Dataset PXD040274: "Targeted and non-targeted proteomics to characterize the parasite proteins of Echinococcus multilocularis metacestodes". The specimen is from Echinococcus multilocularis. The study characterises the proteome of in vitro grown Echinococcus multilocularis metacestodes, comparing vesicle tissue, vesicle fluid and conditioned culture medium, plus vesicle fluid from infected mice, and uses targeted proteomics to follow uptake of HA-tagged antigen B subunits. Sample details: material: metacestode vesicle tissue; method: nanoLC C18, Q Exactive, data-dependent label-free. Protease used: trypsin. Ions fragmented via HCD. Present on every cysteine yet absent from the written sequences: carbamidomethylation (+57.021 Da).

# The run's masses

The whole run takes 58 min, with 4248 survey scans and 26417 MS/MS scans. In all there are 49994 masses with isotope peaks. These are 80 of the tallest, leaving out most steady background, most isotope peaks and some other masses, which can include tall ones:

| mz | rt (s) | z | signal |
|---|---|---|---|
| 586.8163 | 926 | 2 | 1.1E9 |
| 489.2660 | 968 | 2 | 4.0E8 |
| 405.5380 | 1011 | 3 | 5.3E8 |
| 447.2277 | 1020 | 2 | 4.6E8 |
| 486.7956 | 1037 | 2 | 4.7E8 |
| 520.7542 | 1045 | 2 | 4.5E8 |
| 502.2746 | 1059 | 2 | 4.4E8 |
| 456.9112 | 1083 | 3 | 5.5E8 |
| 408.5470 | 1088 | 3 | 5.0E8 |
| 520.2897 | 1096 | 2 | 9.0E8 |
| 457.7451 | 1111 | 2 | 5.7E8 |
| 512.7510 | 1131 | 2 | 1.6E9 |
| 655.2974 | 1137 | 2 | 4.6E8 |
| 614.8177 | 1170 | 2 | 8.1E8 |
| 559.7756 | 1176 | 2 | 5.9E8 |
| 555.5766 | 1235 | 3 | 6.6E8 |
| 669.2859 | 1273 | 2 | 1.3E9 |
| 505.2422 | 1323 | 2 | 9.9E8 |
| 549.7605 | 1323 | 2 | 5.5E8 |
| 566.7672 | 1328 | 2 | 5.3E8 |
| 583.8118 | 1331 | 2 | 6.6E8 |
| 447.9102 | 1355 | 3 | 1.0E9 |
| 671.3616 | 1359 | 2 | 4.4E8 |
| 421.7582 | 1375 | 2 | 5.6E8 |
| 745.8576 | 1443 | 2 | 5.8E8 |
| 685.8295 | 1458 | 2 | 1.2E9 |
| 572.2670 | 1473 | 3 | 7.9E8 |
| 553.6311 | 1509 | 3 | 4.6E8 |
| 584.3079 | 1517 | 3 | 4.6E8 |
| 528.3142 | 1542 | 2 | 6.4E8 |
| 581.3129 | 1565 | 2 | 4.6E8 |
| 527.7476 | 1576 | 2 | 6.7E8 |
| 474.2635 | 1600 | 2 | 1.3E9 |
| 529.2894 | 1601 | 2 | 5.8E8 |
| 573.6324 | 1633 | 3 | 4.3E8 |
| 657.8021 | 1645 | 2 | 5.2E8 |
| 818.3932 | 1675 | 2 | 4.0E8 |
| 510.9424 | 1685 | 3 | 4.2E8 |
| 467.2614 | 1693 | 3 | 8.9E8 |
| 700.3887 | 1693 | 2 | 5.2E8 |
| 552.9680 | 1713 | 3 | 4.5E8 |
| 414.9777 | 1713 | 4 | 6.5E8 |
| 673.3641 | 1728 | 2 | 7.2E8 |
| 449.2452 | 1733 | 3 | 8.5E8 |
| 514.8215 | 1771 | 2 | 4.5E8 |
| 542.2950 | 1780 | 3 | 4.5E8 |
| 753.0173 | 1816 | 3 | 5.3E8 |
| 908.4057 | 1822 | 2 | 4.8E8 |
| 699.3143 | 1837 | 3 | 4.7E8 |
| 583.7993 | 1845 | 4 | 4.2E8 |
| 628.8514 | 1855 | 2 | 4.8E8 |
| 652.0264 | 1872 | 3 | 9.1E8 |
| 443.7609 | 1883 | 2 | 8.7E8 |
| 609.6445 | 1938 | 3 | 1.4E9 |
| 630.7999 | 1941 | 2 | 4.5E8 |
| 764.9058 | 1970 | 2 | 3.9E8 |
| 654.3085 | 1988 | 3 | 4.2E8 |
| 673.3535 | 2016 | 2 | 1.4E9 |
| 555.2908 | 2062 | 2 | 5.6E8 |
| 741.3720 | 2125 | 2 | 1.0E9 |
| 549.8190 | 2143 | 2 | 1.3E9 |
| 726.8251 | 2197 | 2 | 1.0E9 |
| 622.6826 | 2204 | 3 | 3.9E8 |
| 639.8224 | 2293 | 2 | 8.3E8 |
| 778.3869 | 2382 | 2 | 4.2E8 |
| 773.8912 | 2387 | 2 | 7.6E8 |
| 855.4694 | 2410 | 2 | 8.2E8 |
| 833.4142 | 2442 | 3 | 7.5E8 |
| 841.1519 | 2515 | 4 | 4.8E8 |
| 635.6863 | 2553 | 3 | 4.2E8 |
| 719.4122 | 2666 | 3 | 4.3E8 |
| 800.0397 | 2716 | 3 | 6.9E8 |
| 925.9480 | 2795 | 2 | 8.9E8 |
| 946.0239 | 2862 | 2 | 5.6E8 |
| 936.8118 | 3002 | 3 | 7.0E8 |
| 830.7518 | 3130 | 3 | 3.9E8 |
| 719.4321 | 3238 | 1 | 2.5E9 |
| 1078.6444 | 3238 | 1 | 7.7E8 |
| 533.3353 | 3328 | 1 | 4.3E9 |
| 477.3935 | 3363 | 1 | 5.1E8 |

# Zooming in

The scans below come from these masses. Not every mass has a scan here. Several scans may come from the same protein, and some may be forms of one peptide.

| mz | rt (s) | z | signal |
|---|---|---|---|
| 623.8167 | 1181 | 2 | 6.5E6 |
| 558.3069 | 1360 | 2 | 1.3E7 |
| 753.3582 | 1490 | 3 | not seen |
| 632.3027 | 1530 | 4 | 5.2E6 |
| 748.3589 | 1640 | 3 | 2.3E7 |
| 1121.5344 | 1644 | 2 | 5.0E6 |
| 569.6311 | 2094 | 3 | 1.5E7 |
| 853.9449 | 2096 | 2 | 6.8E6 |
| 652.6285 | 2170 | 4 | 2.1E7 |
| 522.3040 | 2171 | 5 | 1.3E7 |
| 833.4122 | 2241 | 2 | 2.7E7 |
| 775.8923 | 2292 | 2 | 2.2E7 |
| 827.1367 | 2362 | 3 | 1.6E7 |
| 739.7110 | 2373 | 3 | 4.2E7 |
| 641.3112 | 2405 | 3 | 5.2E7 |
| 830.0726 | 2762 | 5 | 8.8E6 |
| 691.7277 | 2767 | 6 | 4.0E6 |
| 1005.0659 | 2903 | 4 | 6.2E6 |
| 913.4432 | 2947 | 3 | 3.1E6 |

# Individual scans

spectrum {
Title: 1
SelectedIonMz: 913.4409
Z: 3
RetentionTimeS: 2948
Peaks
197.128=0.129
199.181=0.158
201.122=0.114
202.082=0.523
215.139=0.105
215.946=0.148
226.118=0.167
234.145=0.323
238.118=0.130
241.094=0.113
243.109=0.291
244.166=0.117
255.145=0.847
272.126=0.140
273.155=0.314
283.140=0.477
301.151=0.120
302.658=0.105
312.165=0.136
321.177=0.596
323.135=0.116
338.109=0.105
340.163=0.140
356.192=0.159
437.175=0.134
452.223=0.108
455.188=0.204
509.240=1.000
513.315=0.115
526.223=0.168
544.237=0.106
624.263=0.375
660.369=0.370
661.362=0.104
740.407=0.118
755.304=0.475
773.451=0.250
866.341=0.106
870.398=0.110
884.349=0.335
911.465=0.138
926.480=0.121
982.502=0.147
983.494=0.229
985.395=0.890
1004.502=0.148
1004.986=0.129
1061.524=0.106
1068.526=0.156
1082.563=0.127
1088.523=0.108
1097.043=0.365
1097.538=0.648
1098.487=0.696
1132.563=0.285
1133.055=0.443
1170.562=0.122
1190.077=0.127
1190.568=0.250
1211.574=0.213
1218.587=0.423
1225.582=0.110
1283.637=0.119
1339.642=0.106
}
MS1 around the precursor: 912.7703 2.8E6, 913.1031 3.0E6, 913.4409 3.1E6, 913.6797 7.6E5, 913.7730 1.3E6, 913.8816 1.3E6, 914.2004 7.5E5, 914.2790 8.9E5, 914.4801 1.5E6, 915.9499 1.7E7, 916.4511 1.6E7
Interpretation: GGSVGDAGGAADRVINQLLTEMDGMSSK isolated at M+2, probability 99%
Ion assignments: 197.128 int. LT-H2O; 202.082 b3; 215.139 int. LT; 234.145 y2; 243.109 int. NQ; 272.126 int. VGD; 273.155 a4; 283.140 b4-H2O; 301.151 b4; 321.177 y3; 340.163 b5-H2O; 356.192 int. INQ; 452.223 y4; 455.188 b6-H2O; 509.240 y5; 526.223 b7-H2O; 544.237 b7; 624.263 y6; 755.304 y7; 866.341 y8-H2O; 884.349 y8; 911.465 y16(2+); 982.502 b21-H2O(2+); 985.395 y9; 1004.502 y18(2+); 1068.526 y20(2+); 1088.523 y21-NH3(2+); 1097.043 y21(2+); 1097.538 y21(2+)+i; 1098.487 y10; 1132.563 y22(2+); 1133.055 y22(2+)+i; 1170.562 b14; 1190.077 y23(2+); 1211.574 y11; 1218.587 y24(2+); 1283.637 b15; 1339.642 y12

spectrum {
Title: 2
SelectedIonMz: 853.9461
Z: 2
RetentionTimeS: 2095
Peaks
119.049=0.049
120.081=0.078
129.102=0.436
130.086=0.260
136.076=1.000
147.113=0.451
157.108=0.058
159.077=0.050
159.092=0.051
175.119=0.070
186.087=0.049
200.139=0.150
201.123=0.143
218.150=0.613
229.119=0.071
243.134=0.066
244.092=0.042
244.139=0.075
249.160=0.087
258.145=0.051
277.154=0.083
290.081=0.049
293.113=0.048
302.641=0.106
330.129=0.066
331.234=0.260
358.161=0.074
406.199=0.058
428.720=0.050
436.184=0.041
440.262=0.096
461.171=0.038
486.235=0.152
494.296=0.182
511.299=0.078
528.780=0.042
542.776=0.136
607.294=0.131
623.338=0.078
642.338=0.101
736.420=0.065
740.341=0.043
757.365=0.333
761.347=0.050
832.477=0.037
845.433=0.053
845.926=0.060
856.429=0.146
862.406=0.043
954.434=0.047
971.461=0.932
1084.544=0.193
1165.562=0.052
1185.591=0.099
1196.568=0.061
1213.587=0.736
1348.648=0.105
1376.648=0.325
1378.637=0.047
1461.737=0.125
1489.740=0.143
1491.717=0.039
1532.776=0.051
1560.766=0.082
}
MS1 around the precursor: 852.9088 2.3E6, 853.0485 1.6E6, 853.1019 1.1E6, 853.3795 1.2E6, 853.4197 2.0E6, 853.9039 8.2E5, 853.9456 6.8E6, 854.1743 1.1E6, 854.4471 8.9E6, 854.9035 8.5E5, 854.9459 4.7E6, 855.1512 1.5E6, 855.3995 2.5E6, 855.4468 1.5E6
Interpretation: RSPVAMDVDIEYLAK, probability 99%
Ion assignments: 129.102 y1-H2O; 130.086 y1-NH3; 136.076 Imm-Y; 147.113 y1; 200.139 y2-H2O; 201.123 y2-NH3; 218.150 y2; 229.119 int. DI; 243.134 int. IE; 244.139 b2; 249.160 int. YL-CO; 277.154 int. YL; 293.113 int. EY; 330.129 int. DVD; 331.234 y3; 358.161 int. DIE; 406.199 int. IEY; 428.720 b8(2+); 440.262 b4; 461.171 int. MDVD; 486.235 b9(2+); 494.296 y4; 511.299 b5; 542.776 b10(2+); 607.294 b11(2+); 623.338 y5; 642.338 b6; 736.420 y6; 740.341 b7-NH3; 757.365 b7; 845.433 precursor-NH3(2+); 856.429 b8; 954.434 b9-NH3; 971.461 b9; 1084.544 b10; 1185.591 a11; 1213.587 b11; 1348.648 a12; 1376.648 b12; 1461.737 a13; 1489.740 b13; 1532.776 y14-H2O; 1560.766 b14

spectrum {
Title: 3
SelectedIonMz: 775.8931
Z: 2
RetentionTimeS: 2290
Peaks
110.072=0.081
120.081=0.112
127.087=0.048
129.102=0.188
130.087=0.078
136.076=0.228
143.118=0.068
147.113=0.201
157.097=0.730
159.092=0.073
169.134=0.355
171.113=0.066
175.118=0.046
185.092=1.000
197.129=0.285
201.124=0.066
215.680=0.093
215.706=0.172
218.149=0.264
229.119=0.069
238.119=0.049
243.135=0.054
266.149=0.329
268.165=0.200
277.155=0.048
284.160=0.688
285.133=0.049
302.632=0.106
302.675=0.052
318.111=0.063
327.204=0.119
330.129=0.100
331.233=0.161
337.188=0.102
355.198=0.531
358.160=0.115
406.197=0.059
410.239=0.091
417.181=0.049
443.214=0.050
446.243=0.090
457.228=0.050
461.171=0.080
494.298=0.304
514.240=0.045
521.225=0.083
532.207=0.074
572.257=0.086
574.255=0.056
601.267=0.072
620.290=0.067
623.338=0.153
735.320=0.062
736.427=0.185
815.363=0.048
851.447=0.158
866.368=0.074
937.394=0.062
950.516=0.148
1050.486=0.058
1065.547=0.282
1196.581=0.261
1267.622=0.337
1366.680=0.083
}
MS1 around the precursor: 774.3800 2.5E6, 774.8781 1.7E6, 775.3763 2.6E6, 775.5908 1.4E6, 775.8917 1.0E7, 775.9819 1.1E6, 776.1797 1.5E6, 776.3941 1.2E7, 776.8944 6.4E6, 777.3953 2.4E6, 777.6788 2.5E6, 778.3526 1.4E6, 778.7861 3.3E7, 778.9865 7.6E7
Against scan 2, the neutral mass is about 156.11 Da lighter. Shared peaks include that scan's y1, y2, y3, y4, y5 and y6. Moved by the same mass: scan 2's b4 to 284.160 (b3 here), b5 to 355.198 (b4 here), b7 to 601.267 (b6 here), b9 to 815.363 (b8 here).
Interpretation: SPVAMDVDIEYLAK, probability 99%
Ion assignments: 129.102 y1-H2O; 130.087 y1-NH3; 136.076 Imm-Y; 143.118 int. VA-CO; 147.113 y1; 157.097 a2; 169.134 int. PV-CO; 171.113 int. VA; 185.092 b2; 197.129 int. PV; 201.124 y2-NH3; 218.149 y2; 229.119 int. DI; 243.135 int. IE; 266.149 b3-H2O; 268.165 int. PVA; 277.155 int. YL; 284.160 b3; 318.111 int. AMD; 327.204 a4; 330.129 int. DVD; 331.233 y3; 337.188 b4-H2O; 355.198 b4; 358.160 int. DIE; 406.197 int. IEY; 417.181 int. VAMD; 443.214 int. DVDI; 457.228 int. VDIE; 461.171 int. MDVD; 494.298 y4; 521.225 int. DIEY; 601.267 b6; 623.338 y5; 736.427 y6; 815.363 b8; 851.447 y7; 950.516 y8; 1065.547 y9; 1196.581 y10; 1267.622 y11; 1366.680 y12

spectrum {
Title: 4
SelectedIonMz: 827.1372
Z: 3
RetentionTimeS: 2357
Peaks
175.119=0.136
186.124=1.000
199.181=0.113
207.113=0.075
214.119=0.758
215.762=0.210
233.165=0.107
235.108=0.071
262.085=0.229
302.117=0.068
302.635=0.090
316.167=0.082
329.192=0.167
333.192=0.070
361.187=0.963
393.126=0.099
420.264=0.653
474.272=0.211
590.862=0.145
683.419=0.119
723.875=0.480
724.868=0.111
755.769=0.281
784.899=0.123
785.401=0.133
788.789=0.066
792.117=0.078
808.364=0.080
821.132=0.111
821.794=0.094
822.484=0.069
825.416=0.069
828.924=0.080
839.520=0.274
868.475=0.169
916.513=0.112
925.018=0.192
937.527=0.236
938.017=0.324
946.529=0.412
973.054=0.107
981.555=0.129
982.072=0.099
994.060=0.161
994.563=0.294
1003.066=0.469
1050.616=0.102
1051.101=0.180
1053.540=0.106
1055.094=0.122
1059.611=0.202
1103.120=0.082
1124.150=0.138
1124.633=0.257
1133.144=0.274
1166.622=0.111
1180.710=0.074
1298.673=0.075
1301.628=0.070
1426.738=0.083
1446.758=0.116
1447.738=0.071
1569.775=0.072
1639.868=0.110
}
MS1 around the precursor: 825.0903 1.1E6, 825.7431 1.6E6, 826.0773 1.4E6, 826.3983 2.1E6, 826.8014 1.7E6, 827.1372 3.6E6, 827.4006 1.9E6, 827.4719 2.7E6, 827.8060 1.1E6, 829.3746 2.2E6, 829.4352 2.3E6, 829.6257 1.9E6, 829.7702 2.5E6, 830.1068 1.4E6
Interpretation: NVFIIGATNRPDIIDGAILRPGR isolated at M+1, probability 90%
Ion assignments: 175.119 y1; 186.124 a2; 214.119 b2; 329.192 y3; 333.192 a3; 361.187 b3; 420.264 y8(2+); 474.272 b4; 590.862 y11(2+); 755.769 y21(3+); 788.789 y22(3+); 821.132 precursor-NH3(3+); 822.484 y8-NH3; 839.520 y8; 937.527 y9-NH3; 938.017 y18-NH3(2+); 946.529 y18(2+); 994.060 y19-H2O(2+); 994.563 y19-NH3(2+); 1003.066 y19(2+); 1050.616 y10-NH3; 1051.101 y20-NH3(2+); 1059.611 y20(2+); 1124.633 y21-NH3(2+); 1133.144 y21(2+); 1166.622 b11-NH3; 1180.710 y11; 1298.673 b12; 1639.868 b15

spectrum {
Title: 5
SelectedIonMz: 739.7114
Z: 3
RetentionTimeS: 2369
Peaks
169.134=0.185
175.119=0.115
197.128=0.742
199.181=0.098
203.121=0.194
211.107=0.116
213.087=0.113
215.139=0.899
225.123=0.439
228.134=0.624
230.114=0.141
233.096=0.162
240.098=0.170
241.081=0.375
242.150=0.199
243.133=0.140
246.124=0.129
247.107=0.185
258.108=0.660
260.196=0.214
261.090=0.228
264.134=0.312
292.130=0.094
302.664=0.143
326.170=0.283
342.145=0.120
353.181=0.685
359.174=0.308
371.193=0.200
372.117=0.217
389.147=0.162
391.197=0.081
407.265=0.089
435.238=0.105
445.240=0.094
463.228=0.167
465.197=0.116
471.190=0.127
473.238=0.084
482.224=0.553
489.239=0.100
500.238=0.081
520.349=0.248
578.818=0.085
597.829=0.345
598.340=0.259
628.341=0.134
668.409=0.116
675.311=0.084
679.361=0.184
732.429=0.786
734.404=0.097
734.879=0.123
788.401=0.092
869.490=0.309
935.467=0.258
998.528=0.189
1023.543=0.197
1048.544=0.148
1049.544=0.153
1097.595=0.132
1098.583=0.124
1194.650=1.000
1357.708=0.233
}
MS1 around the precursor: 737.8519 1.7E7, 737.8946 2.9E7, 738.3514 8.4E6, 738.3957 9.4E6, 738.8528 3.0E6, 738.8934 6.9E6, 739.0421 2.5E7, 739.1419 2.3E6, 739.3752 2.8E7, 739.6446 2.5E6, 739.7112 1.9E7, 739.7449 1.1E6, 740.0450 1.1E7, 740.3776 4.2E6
Interpretation: ELQEMVQYPVEHPDLFLK isolated at M+2, probability 99%
Ion assignments: 169.134 int. PV-CO; 197.128 int. PV; 213.087 int. PD; 215.139 a2; 225.123 b2-H2O; 228.134 int. VQ; 230.114 int. QE-CO; 233.096 int. EM-CO; 240.098 int. QE-H2O; 242.150 int. LQ; 243.133 b2; 258.108 int. QE; 260.196 y2; 261.090 int. EM; 264.134 int. QY-CO; 292.130 int. QY; 326.170 int. PVE; 353.181 b3-H2O; 359.174 int. MVQ; 371.193 b3; 389.147 int. QEM; 391.197 int. VQY; 407.265 y3; 463.228 int. PVEH; 473.238 int. PDLF; 482.224 b4-H2O; 500.238 b4; 520.349 y4; 597.829 y10(2+); 675.311 int. PVEHPD; 679.361 y11(2+); 732.429 y6; 734.879 y12-NH3(2+); 869.490 y7; 998.528 y8; 1097.595 y9; 1194.650 y10; 1357.708 y11

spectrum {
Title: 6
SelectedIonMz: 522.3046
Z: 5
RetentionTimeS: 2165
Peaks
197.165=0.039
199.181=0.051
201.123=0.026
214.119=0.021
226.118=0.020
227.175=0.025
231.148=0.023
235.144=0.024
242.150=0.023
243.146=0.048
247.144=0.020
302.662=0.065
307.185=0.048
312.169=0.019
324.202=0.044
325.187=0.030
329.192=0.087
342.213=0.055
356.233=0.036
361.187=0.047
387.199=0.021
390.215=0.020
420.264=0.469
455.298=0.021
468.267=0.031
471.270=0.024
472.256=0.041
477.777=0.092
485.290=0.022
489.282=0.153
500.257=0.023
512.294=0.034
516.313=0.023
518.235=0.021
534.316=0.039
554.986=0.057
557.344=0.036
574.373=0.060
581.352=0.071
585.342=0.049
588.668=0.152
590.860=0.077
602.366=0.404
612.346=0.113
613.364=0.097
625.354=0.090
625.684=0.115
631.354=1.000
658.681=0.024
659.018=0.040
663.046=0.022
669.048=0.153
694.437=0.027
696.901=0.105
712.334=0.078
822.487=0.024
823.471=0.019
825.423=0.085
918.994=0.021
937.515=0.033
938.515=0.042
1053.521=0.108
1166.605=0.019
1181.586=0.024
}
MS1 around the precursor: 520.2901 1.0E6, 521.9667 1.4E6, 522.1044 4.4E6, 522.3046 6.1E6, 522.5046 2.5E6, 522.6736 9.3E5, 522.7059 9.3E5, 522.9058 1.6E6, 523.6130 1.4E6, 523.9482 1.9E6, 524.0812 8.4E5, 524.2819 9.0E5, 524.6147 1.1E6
Interpretation: KNVFIIGATNRPDIIDGAILRPGR isolated at M+1, probability 98%
Ion assignments: 199.181 int. II-CO; 214.119 int. NV; 226.118 b2-NH3; 227.175 int. II; 242.150 int. IGA; 243.146 b2; 247.144 int. VF; 312.169 y3-NH3; 324.202 b3-H2O; 325.187 b3-NH3; 329.192 y3; 342.213 b3; 356.233 y6(2+); 361.187 int. NVF; 420.264 y8(2+); 468.267 y4-NH3; 471.270 b4-H2O; 472.256 b4-NH3; 477.777 y9(2+); 485.290 y4; 489.282 b4; 534.316 y10(2+); 554.986 y15(3+); 574.373 a5; 581.352 y5-NH3; 585.342 b5-NH3; 588.668 y16(3+); 590.860 y11(2+); 602.366 b5; 612.346 y17(3+); 631.354 y18(3+); 669.048 y19(3+); 694.437 y6-NH3; 696.901 y13(2+); 822.487 y8-NH3; 937.515 y9-NH3; 938.515 y9-NH3+i

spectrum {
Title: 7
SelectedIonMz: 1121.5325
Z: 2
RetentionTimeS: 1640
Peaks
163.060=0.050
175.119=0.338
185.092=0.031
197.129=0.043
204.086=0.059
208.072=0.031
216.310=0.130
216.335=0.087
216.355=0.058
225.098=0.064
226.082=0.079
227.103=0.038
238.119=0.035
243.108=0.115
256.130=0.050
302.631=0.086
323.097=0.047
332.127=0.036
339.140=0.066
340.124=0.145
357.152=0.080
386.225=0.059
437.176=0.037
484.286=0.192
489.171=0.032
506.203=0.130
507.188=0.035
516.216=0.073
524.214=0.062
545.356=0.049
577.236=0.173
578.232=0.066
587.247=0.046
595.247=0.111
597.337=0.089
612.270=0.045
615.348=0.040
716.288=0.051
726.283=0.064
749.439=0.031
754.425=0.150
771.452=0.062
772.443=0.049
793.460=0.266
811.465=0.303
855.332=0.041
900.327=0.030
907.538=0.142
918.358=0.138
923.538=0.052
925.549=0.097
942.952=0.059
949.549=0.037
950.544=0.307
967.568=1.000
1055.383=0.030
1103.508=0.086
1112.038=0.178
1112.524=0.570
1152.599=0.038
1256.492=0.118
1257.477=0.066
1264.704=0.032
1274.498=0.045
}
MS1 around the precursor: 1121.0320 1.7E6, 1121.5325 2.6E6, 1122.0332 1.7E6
Interpretation: QNNPSAMEAESDPVPEITRR isolated at M+1, probability 90%
Ion assignments: 175.119 y1; 185.092 int. PS; 197.129 int. PV; 225.098 b2-H2O; 226.082 b2-NH3; 227.103 int. PE; 238.119 int. PSA-H2O; 243.108 b2; 256.130 int. PSA; 332.127 int. AME; 339.140 b3-H2O; 340.124 b3-NH3; 357.152 b3; 437.176 b4-NH3; 516.216 int. PSAME; 524.214 b5-NH3; 545.356 y4; 587.247 int. PSAMEA; 595.247 b6-NH3; 597.337 int. PEITR; 612.270 b6; 726.283 b7-NH3; 754.425 y6-NH3; 771.452 y6; 855.332 b8-NH3; 942.952 y17(2+); 949.549 y8-H2O; 950.544 y8-NH3; 967.568 y8; 1112.038 precursor-H2O(2+); 1112.524 precursor-NH3(2+); 1152.599 y10-NH3; 1256.492 b12-H2O; 1257.477 b12-NH3; 1274.498 b12

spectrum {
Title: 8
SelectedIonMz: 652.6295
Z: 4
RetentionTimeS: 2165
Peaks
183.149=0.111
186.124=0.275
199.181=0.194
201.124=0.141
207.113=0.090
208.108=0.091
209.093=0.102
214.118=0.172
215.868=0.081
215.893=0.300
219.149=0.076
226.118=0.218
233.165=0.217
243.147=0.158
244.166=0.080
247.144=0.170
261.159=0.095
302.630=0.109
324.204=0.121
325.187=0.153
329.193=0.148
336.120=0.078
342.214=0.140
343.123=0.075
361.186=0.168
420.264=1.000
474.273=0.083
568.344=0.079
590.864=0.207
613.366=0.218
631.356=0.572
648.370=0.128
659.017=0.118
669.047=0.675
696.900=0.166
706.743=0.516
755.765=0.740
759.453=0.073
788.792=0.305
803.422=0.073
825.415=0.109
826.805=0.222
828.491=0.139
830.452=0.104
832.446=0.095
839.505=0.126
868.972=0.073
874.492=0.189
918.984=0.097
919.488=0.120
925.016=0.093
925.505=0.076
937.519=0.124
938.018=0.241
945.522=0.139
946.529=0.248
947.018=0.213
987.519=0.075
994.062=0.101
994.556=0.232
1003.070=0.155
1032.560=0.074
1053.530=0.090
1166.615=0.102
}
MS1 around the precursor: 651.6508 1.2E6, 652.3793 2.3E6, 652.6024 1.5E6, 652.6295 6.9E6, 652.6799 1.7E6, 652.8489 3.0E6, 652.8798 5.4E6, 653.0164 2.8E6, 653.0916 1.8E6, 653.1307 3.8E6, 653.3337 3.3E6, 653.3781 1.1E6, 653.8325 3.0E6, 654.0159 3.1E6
Interpretation: KNVFIIGATNRPDIIDGAILRPGR isolated at M+1, probability 90%
Ion assignments: 186.124 int. NV-CO; 214.118 int. NV; 219.149 int. VF-CO; 226.118 b2-NH3; 233.165 int. FI-CO; 243.147 b2; 247.144 int. VF; 261.159 int. FI; 324.204 b3-H2O; 325.187 b3-NH3; 329.193 y3; 342.214 b3; 361.186 int. NVF; 420.264 y8(2+); 474.273 int. NVFI; 590.864 y11(2+); 631.356 y18(3+); 648.370 y12(2+); 669.047 y19(3+); 696.900 y13(2+); 706.743 y20(3+); 755.765 y21(3+); 788.792 y22(3+); 826.805 y23(3+); 937.519 y9-NH3; 938.018 y18-NH3(2+); 946.529 y18(2+); 994.062 y19-H2O(2+); 994.556 y19-NH3(2+); 1003.070 y19(2+)

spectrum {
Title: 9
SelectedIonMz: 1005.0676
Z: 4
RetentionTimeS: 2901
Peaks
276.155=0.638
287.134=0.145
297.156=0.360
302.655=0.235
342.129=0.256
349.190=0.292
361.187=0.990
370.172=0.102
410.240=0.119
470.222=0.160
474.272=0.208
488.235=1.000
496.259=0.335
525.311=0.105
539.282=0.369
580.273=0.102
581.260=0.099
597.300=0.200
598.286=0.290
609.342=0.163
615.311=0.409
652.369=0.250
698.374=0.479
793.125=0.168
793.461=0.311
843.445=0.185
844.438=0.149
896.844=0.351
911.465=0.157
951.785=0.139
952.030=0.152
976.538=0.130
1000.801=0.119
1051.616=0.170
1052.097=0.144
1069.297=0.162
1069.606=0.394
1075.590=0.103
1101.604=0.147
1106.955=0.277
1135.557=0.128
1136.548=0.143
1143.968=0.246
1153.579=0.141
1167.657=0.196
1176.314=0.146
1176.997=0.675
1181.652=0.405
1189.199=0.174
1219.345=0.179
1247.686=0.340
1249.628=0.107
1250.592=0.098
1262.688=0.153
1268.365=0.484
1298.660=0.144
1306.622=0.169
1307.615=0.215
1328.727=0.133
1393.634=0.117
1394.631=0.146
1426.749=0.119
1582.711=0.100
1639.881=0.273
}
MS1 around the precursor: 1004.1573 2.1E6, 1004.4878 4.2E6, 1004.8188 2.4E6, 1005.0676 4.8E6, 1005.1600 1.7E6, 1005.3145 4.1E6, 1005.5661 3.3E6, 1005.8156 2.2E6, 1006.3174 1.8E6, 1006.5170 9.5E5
Interpretation: NVFIIGATNRPDIIDGAILRPGRLDQLIYIPLPDEK isolated at M+1, probability 90%
Ion assignments: 276.155 y2; 287.134 int. ATN; 342.129 int. PDE; 361.187 b3; 470.222 y4-H2O; 474.272 b4; 488.235 y4; 698.374 y6; 793.125 y21(3+); 793.461 y21(3+)+i; 896.844 b25(3+); 1069.606 y9-H2O; 1075.590 b20(2+); 1106.955 b30(3+); 1143.968 y31(3+); 1176.997 b32(3+); 1181.652 y32(3+); 1189.199 y21(2+); 1219.345 y33(3+); 1247.686 b34(3+); 1268.365 y34(3+); 1298.660 b12; 1328.727 y11; 1426.749 y12-NH3; 1639.881 b15

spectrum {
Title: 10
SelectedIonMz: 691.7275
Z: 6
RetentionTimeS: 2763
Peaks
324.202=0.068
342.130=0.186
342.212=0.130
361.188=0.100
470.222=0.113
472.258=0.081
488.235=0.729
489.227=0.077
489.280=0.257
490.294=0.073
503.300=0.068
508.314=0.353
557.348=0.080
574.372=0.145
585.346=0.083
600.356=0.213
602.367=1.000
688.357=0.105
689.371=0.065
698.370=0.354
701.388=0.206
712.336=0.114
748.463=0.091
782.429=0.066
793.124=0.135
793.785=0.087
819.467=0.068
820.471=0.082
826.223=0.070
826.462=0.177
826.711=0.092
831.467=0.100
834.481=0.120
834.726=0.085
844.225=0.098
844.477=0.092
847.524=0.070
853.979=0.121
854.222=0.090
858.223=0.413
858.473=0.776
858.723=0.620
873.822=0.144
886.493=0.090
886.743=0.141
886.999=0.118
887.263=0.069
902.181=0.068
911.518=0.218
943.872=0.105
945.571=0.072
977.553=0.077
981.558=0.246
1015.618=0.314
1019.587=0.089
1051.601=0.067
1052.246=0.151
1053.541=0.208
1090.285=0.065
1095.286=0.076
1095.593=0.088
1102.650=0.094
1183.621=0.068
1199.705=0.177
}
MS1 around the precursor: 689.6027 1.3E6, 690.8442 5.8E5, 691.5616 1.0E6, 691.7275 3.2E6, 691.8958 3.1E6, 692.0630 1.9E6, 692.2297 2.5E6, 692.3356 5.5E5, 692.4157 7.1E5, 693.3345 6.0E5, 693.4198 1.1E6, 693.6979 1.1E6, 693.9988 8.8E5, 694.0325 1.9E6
Interpretation: KNVFIIGATNRPDIIDGAILRPGRLDQLIYIPLPDEK isolated at M+1, probability 55% / something unlisted, probability 45%
Ion assignments: 324.202 b3-H2O; 342.130 int. PDE; 342.212 b3; 361.188 int. NVF; 470.222 y4-H2O; 472.258 b4-NH3; 488.235 y4; 489.280 b4; 574.372 a5; 585.346 b5-NH3; 602.367 b5; 698.370 y6; 793.124 y21(3+); 831.467 y22(3+); 977.553 y26(3+)

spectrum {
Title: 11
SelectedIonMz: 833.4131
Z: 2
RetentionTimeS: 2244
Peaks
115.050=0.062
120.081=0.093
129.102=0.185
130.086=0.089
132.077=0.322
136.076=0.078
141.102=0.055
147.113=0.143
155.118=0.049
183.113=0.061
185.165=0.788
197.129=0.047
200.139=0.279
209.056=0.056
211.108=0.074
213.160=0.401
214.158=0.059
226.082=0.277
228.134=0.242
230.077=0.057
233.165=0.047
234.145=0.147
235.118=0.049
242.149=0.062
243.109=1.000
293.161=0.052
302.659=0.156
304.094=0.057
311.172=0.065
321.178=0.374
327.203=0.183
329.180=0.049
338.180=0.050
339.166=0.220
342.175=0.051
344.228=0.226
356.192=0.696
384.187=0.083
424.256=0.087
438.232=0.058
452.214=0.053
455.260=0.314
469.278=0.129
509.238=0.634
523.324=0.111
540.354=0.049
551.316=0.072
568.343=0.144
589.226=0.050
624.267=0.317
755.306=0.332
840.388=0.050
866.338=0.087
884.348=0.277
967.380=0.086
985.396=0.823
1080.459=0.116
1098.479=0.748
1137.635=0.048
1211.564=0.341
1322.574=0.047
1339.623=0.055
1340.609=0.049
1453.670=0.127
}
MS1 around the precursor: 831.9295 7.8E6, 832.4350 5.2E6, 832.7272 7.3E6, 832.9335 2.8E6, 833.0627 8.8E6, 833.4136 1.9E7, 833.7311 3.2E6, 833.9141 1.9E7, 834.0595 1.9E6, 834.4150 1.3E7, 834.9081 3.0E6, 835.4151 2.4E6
Interpretation: VINQLLTEMDGMSSK, probability 99%
Ion assignments: 129.102 y1-H2O; 130.086 y1-NH3; 147.113 y1; 185.165 a2; 200.139 int. IN-CO; 213.160 b2; 228.134 int. IN; 234.145 y2; 242.149 int. QL; 243.109 int. NQ; 304.094 int. MDG; 321.178 y3; 327.203 b3; 356.192 int. INQ; 438.232 b4-NH3; 452.214 y4; 455.260 b4; 469.278 int. INQL; 509.238 y5; 540.354 a5; 551.316 b5-NH3; 568.343 b5; 624.267 y6; 755.306 y7; 866.338 y8-H2O; 884.348 y8; 967.380 y9-H2O; 985.396 y9; 1080.459 y10-H2O; 1098.479 y10; 1211.564 y11; 1339.623 y12; 1453.670 y13

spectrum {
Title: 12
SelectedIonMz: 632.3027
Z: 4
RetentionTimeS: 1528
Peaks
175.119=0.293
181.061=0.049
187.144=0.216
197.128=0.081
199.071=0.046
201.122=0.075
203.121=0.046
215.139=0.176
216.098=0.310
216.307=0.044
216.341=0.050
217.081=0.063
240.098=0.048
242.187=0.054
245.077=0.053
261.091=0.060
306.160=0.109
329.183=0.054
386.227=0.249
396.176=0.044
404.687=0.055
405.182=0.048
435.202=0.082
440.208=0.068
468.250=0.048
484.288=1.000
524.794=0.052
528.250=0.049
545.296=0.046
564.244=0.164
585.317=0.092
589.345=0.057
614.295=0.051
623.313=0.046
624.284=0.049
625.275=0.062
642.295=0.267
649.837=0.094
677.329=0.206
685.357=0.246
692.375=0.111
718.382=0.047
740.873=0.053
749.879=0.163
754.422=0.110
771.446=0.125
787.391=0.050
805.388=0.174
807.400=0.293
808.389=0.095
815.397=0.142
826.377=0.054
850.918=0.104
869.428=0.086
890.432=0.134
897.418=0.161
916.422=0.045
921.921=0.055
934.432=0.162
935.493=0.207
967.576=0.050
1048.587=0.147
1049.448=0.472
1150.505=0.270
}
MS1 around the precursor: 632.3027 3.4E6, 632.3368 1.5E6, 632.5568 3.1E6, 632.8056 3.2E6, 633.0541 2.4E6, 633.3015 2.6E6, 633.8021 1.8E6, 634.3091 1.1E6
Interpretation: ERQNNPSAMEAESDPVPEITRR, probability 99%
Ion assignments: 175.119 y1; 187.144 int. IT-CO; 197.128 int. PV; 199.071 int. ES-H2O; 215.139 int. IT; 217.081 int. ES; 261.091 int. ME; 386.227 y6(2+); 404.687 b7-H2O(2+); 405.182 b7-NH3(2+); 440.208 b8-H2O(2+); 484.288 y8(2+); 528.250 b4; 585.317 y10(2+); 624.284 b5-H2O; 625.275 b5-NH3; 642.295 b5; 649.837 y11(2+); 685.357 y12(2+); 740.873 y13-H2O(2+); 749.879 y13(2+); 754.422 y6-NH3; 771.446 y6; 815.397 y14(2+); 826.377 b7; 850.918 y15(2+); 869.428 a8; 897.418 b8; 967.576 y8

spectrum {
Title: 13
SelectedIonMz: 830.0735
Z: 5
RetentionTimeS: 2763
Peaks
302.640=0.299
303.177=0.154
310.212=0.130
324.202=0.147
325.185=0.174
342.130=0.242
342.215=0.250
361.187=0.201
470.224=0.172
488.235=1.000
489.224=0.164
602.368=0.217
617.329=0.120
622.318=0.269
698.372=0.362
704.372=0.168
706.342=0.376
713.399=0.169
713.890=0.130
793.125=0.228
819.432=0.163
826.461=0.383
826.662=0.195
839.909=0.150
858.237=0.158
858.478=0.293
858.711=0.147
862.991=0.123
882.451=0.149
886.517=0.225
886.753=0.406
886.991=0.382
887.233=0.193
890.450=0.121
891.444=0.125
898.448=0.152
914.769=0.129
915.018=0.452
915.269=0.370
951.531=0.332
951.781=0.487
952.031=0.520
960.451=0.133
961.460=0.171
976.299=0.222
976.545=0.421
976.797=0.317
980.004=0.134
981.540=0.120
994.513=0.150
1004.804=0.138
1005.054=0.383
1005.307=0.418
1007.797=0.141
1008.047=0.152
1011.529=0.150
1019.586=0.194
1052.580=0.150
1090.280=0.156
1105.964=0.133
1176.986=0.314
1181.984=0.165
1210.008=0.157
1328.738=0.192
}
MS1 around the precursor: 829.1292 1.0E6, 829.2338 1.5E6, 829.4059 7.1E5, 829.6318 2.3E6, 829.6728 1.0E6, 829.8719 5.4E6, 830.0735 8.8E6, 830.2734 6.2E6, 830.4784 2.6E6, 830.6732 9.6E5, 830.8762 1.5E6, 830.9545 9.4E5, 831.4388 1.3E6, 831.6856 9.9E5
Interpretation: KNVFIIGATNRPDIIDGAILRPGRLDQLIYIPLPDEK isolated at M+2, probability 60% / something unlisted, probability 40%
Ion assignments: 324.202 b3-H2O; 325.185 b3-NH3; 342.130 int. PDE; 342.215 b3; 361.187 int. NVF; 470.224 y4-H2O; 488.235 y4; 602.368 b5; 698.372 y6; 713.399 y12-H2O(2+); 713.890 b13(2+); 793.125 y21(3+); 1005.054 b19(2+); 1052.580 b20-H2O(2+); 1328.738 y11

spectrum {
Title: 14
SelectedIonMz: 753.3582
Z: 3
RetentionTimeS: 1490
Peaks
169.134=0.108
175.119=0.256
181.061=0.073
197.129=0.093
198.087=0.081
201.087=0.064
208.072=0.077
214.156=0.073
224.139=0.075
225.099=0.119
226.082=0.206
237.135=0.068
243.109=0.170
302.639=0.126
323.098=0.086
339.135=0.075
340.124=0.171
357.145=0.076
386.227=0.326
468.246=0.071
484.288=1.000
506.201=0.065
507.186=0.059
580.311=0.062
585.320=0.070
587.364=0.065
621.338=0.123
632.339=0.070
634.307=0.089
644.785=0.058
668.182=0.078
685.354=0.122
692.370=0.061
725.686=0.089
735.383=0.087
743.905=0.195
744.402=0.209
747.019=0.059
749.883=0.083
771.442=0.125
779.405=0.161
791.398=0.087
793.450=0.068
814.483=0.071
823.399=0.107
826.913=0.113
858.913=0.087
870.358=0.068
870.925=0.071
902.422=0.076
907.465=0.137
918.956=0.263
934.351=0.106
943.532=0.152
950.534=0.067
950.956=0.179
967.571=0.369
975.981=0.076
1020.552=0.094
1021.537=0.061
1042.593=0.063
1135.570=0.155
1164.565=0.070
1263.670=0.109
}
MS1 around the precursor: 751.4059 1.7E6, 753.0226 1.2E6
Interpretation: QNNPSAM(ox)EAESDPVPEITRR isolated at M+1, probability 99%
Ion assignments: 169.134 int. PV-CO; 175.119 y1; 197.129 int. PV; 201.087 int. EA; 225.099 b2-H2O; 226.082 b2-NH3; 243.109 b2; 339.135 b3-H2O; 340.124 b3-NH3; 357.145 b3; 386.227 y6(2+); 484.288 y8(2+); 585.320 y10(2+); 634.307 y17(3+); 685.354 y12(2+); 747.019 precursor-H2O(3+); 749.883 y13(2+); 771.442 y6; 791.398 y14-CH4SO(2+); 823.399 y14(2+); 826.913 y15-CH4SO(2+); 858.913 y15(2+); 870.358 b8-H2O; 902.422 y16(2+); 918.956 y17-CH4SO(2+); 950.534 y8-NH3; 950.956 y17(2+); 967.571 y8

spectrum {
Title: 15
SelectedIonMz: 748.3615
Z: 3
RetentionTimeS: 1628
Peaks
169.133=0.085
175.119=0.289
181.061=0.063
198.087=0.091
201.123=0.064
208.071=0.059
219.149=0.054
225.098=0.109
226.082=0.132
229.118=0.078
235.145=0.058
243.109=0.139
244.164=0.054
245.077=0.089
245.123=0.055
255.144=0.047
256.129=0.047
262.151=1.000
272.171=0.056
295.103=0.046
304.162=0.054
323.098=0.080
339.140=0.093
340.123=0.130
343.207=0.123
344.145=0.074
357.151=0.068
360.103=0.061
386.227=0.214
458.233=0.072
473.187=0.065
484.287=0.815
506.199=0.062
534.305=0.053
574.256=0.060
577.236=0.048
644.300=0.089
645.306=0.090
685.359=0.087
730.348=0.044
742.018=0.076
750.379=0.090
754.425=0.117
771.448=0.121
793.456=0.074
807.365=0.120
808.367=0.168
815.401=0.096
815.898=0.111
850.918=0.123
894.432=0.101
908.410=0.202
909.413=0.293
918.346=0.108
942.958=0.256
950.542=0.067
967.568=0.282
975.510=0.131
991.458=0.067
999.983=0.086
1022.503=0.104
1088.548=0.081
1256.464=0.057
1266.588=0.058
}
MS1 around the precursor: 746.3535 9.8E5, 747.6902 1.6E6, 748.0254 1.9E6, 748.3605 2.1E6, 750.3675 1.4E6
Interpretation: QNNPSAMEAESDPVPEITRR isolated at M+2, probability 90%
Ion assignments: 175.119 y1; 225.098 b2-H2O; 226.082 b2-NH3; 243.109 b2; 256.129 int. PSA; 339.140 b3-H2O; 340.123 b3-NH3; 357.151 b3; 386.227 y6(2+); 484.287 y8(2+); 685.359 y12(2+); 742.018 precursor-NH3(3+); 754.425 y6-NH3; 771.448 y6; 815.401 y14(2+); 815.898 y14(2+)+i; 850.918 y15(2+); 894.432 y16(2+); 942.958 y17(2+); 950.542 y8-NH3; 967.568 y8; 999.983 y18(2+)

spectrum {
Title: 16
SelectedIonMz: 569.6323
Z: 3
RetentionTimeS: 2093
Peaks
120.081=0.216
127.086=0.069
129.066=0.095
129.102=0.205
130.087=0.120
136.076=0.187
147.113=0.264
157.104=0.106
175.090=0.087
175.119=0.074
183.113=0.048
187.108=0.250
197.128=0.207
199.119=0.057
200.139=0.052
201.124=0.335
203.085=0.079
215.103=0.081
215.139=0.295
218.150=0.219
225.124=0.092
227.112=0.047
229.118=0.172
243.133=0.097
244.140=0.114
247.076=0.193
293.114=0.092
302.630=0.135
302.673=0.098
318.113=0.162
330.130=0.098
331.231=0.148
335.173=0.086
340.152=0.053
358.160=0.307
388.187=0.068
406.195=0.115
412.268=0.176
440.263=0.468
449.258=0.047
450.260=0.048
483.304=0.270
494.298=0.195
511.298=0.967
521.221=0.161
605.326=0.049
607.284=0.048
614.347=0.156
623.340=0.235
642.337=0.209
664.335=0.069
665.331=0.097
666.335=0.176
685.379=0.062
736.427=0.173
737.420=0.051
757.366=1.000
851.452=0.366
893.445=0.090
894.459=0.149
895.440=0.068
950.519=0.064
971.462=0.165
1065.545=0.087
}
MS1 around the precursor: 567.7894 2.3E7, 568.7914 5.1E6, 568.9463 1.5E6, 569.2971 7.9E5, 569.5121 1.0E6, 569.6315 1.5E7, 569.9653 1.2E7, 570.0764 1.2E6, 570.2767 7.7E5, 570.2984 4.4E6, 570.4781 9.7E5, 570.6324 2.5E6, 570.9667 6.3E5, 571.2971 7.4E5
Same neutral mass as scan 2, in a different charge state and at about the same time. Recurring here: scan 2's b7, b9, y1, y2, y3, y4, y5 and y6.
Interpretation: RSPVAMDVDIEYLAK, probability 99%
Ion assignments: 129.102 y1-H2O; 130.087 y1-NH3; 136.076 Imm-Y; 147.113 y1; 175.090 int. AM-CO; 187.108 int. DV-CO; 197.128 int. PV; 200.139 y2-H2O; 201.124 y2-NH3; 203.085 int. AM; 215.103 int. DV; 215.139 int. IE-CO; 218.150 y2; 225.124 int. IE-H2O; 227.112 b2-NH3; 229.118 int. DI; 243.133 int. IE; 244.140 b2; 247.076 int. MD; 293.114 int. EY; 318.113 int. AMD; 330.130 int. DVD; 331.231 y3; 340.152 int. DIE-H2O; 358.160 int. DIE; 388.187 int. IEY-H2O; 406.195 int. IEY; 412.268 a4; 440.263 b4; 483.304 a5; 494.298 y4; 511.298 b5; 521.221 int. DIEY; 605.326 y5-H2O; 614.347 a6; 623.340 y5; 642.337 b6; 736.427 y6; 757.366 b7; 851.452 y7; 950.519 y8; 971.462 b9; 1065.545 y9

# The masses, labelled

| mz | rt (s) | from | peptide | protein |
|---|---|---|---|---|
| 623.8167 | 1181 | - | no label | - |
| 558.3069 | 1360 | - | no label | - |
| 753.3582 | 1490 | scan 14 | QNNPSAM(ox)EAESDPVPEITRR isolated at M+1 | vesicle-fusing ATPase (A0A068XZ47) |
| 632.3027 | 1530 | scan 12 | ERQNNPSAMEAESDPVPEITRR | vesicle-fusing ATPase (A0A068XZ47) |
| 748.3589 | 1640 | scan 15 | QNNPSAMEAESDPVPEITRR isolated at M+2 | vesicle-fusing ATPase (A0A068XZ47) |
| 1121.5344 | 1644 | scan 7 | QNNPSAMEAESDPVPEITRR isolated at M+1 | vesicle-fusing ATPase (A0A068XZ47) |
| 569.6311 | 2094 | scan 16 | RSPVAMDVDIEYLAK | vesicle-fusing ATPase (A0A068XZ47) |
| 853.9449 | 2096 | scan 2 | RSPVAMDVDIEYLAK | vesicle-fusing ATPase (A0A068XZ47) |
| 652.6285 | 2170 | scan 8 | KNVFIIGATNRPDIIDGAILRPGR isolated at M+1 | vesicle-fusing ATPase (A0A068XZ47) |
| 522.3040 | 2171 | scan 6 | KNVFIIGATNRPDIIDGAILRPGR isolated at M+1 | vesicle-fusing ATPase (A0A068XZ47) |
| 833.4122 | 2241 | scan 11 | VINQLLTEMDGMSSK | vesicle-fusing ATPase (A0A068XZ47) |
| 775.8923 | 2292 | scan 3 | SPVAMDVDIEYLAK | vesicle-fusing ATPase (A0A068XZ47) |
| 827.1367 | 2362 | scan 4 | NVFIIGATNRPDIIDGAILRPGR isolated at M+1 | vesicle-fusing ATPase (A0A068XZ47) |
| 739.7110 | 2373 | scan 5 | ELQEMVQYPVEHPDLFLK isolated at M+2 | vesicle-fusing ATPase (A0A068XZ47) |
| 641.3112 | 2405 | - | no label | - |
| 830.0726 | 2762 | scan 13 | KNVFIIGATNRPDIIDGAILRPGRLDQLIYIPLPDEK isolated at M+2 (uncertain) | vesicle-fusing ATPase (A0A068XZ47), if the peptide is right |
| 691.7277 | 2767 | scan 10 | KNVFIIGATNRPDIIDGAILRPGRLDQLIYIPLPDEK isolated at M+1 (uncertain) | vesicle-fusing ATPase (A0A068XZ47), if the peptide is right |
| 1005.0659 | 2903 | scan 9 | NVFIIGATNRPDIIDGAILRPGRLDQLIYIPLPDEK isolated at M+1 | vesicle-fusing ATPase (A0A068XZ47) |
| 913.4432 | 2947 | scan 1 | GGSVGDAGGAADRVINQLLTEMDGMSSK isolated at M+2 | vesicle-fusing ATPase (A0A068XZ47) |

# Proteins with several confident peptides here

- Scans 1, 2, 3, 4, 5, 6, 7, 8, 9, 11, 12, 14, 15 and 16: 10 peptides of vesicle-fusing ATPase (EmuJ_000471600, A0A068XZ47). These scans cover residues 481-498, 580-644, 656-670 and 705-726 of its 796 residues. Scans 10 and 13 may belong here too.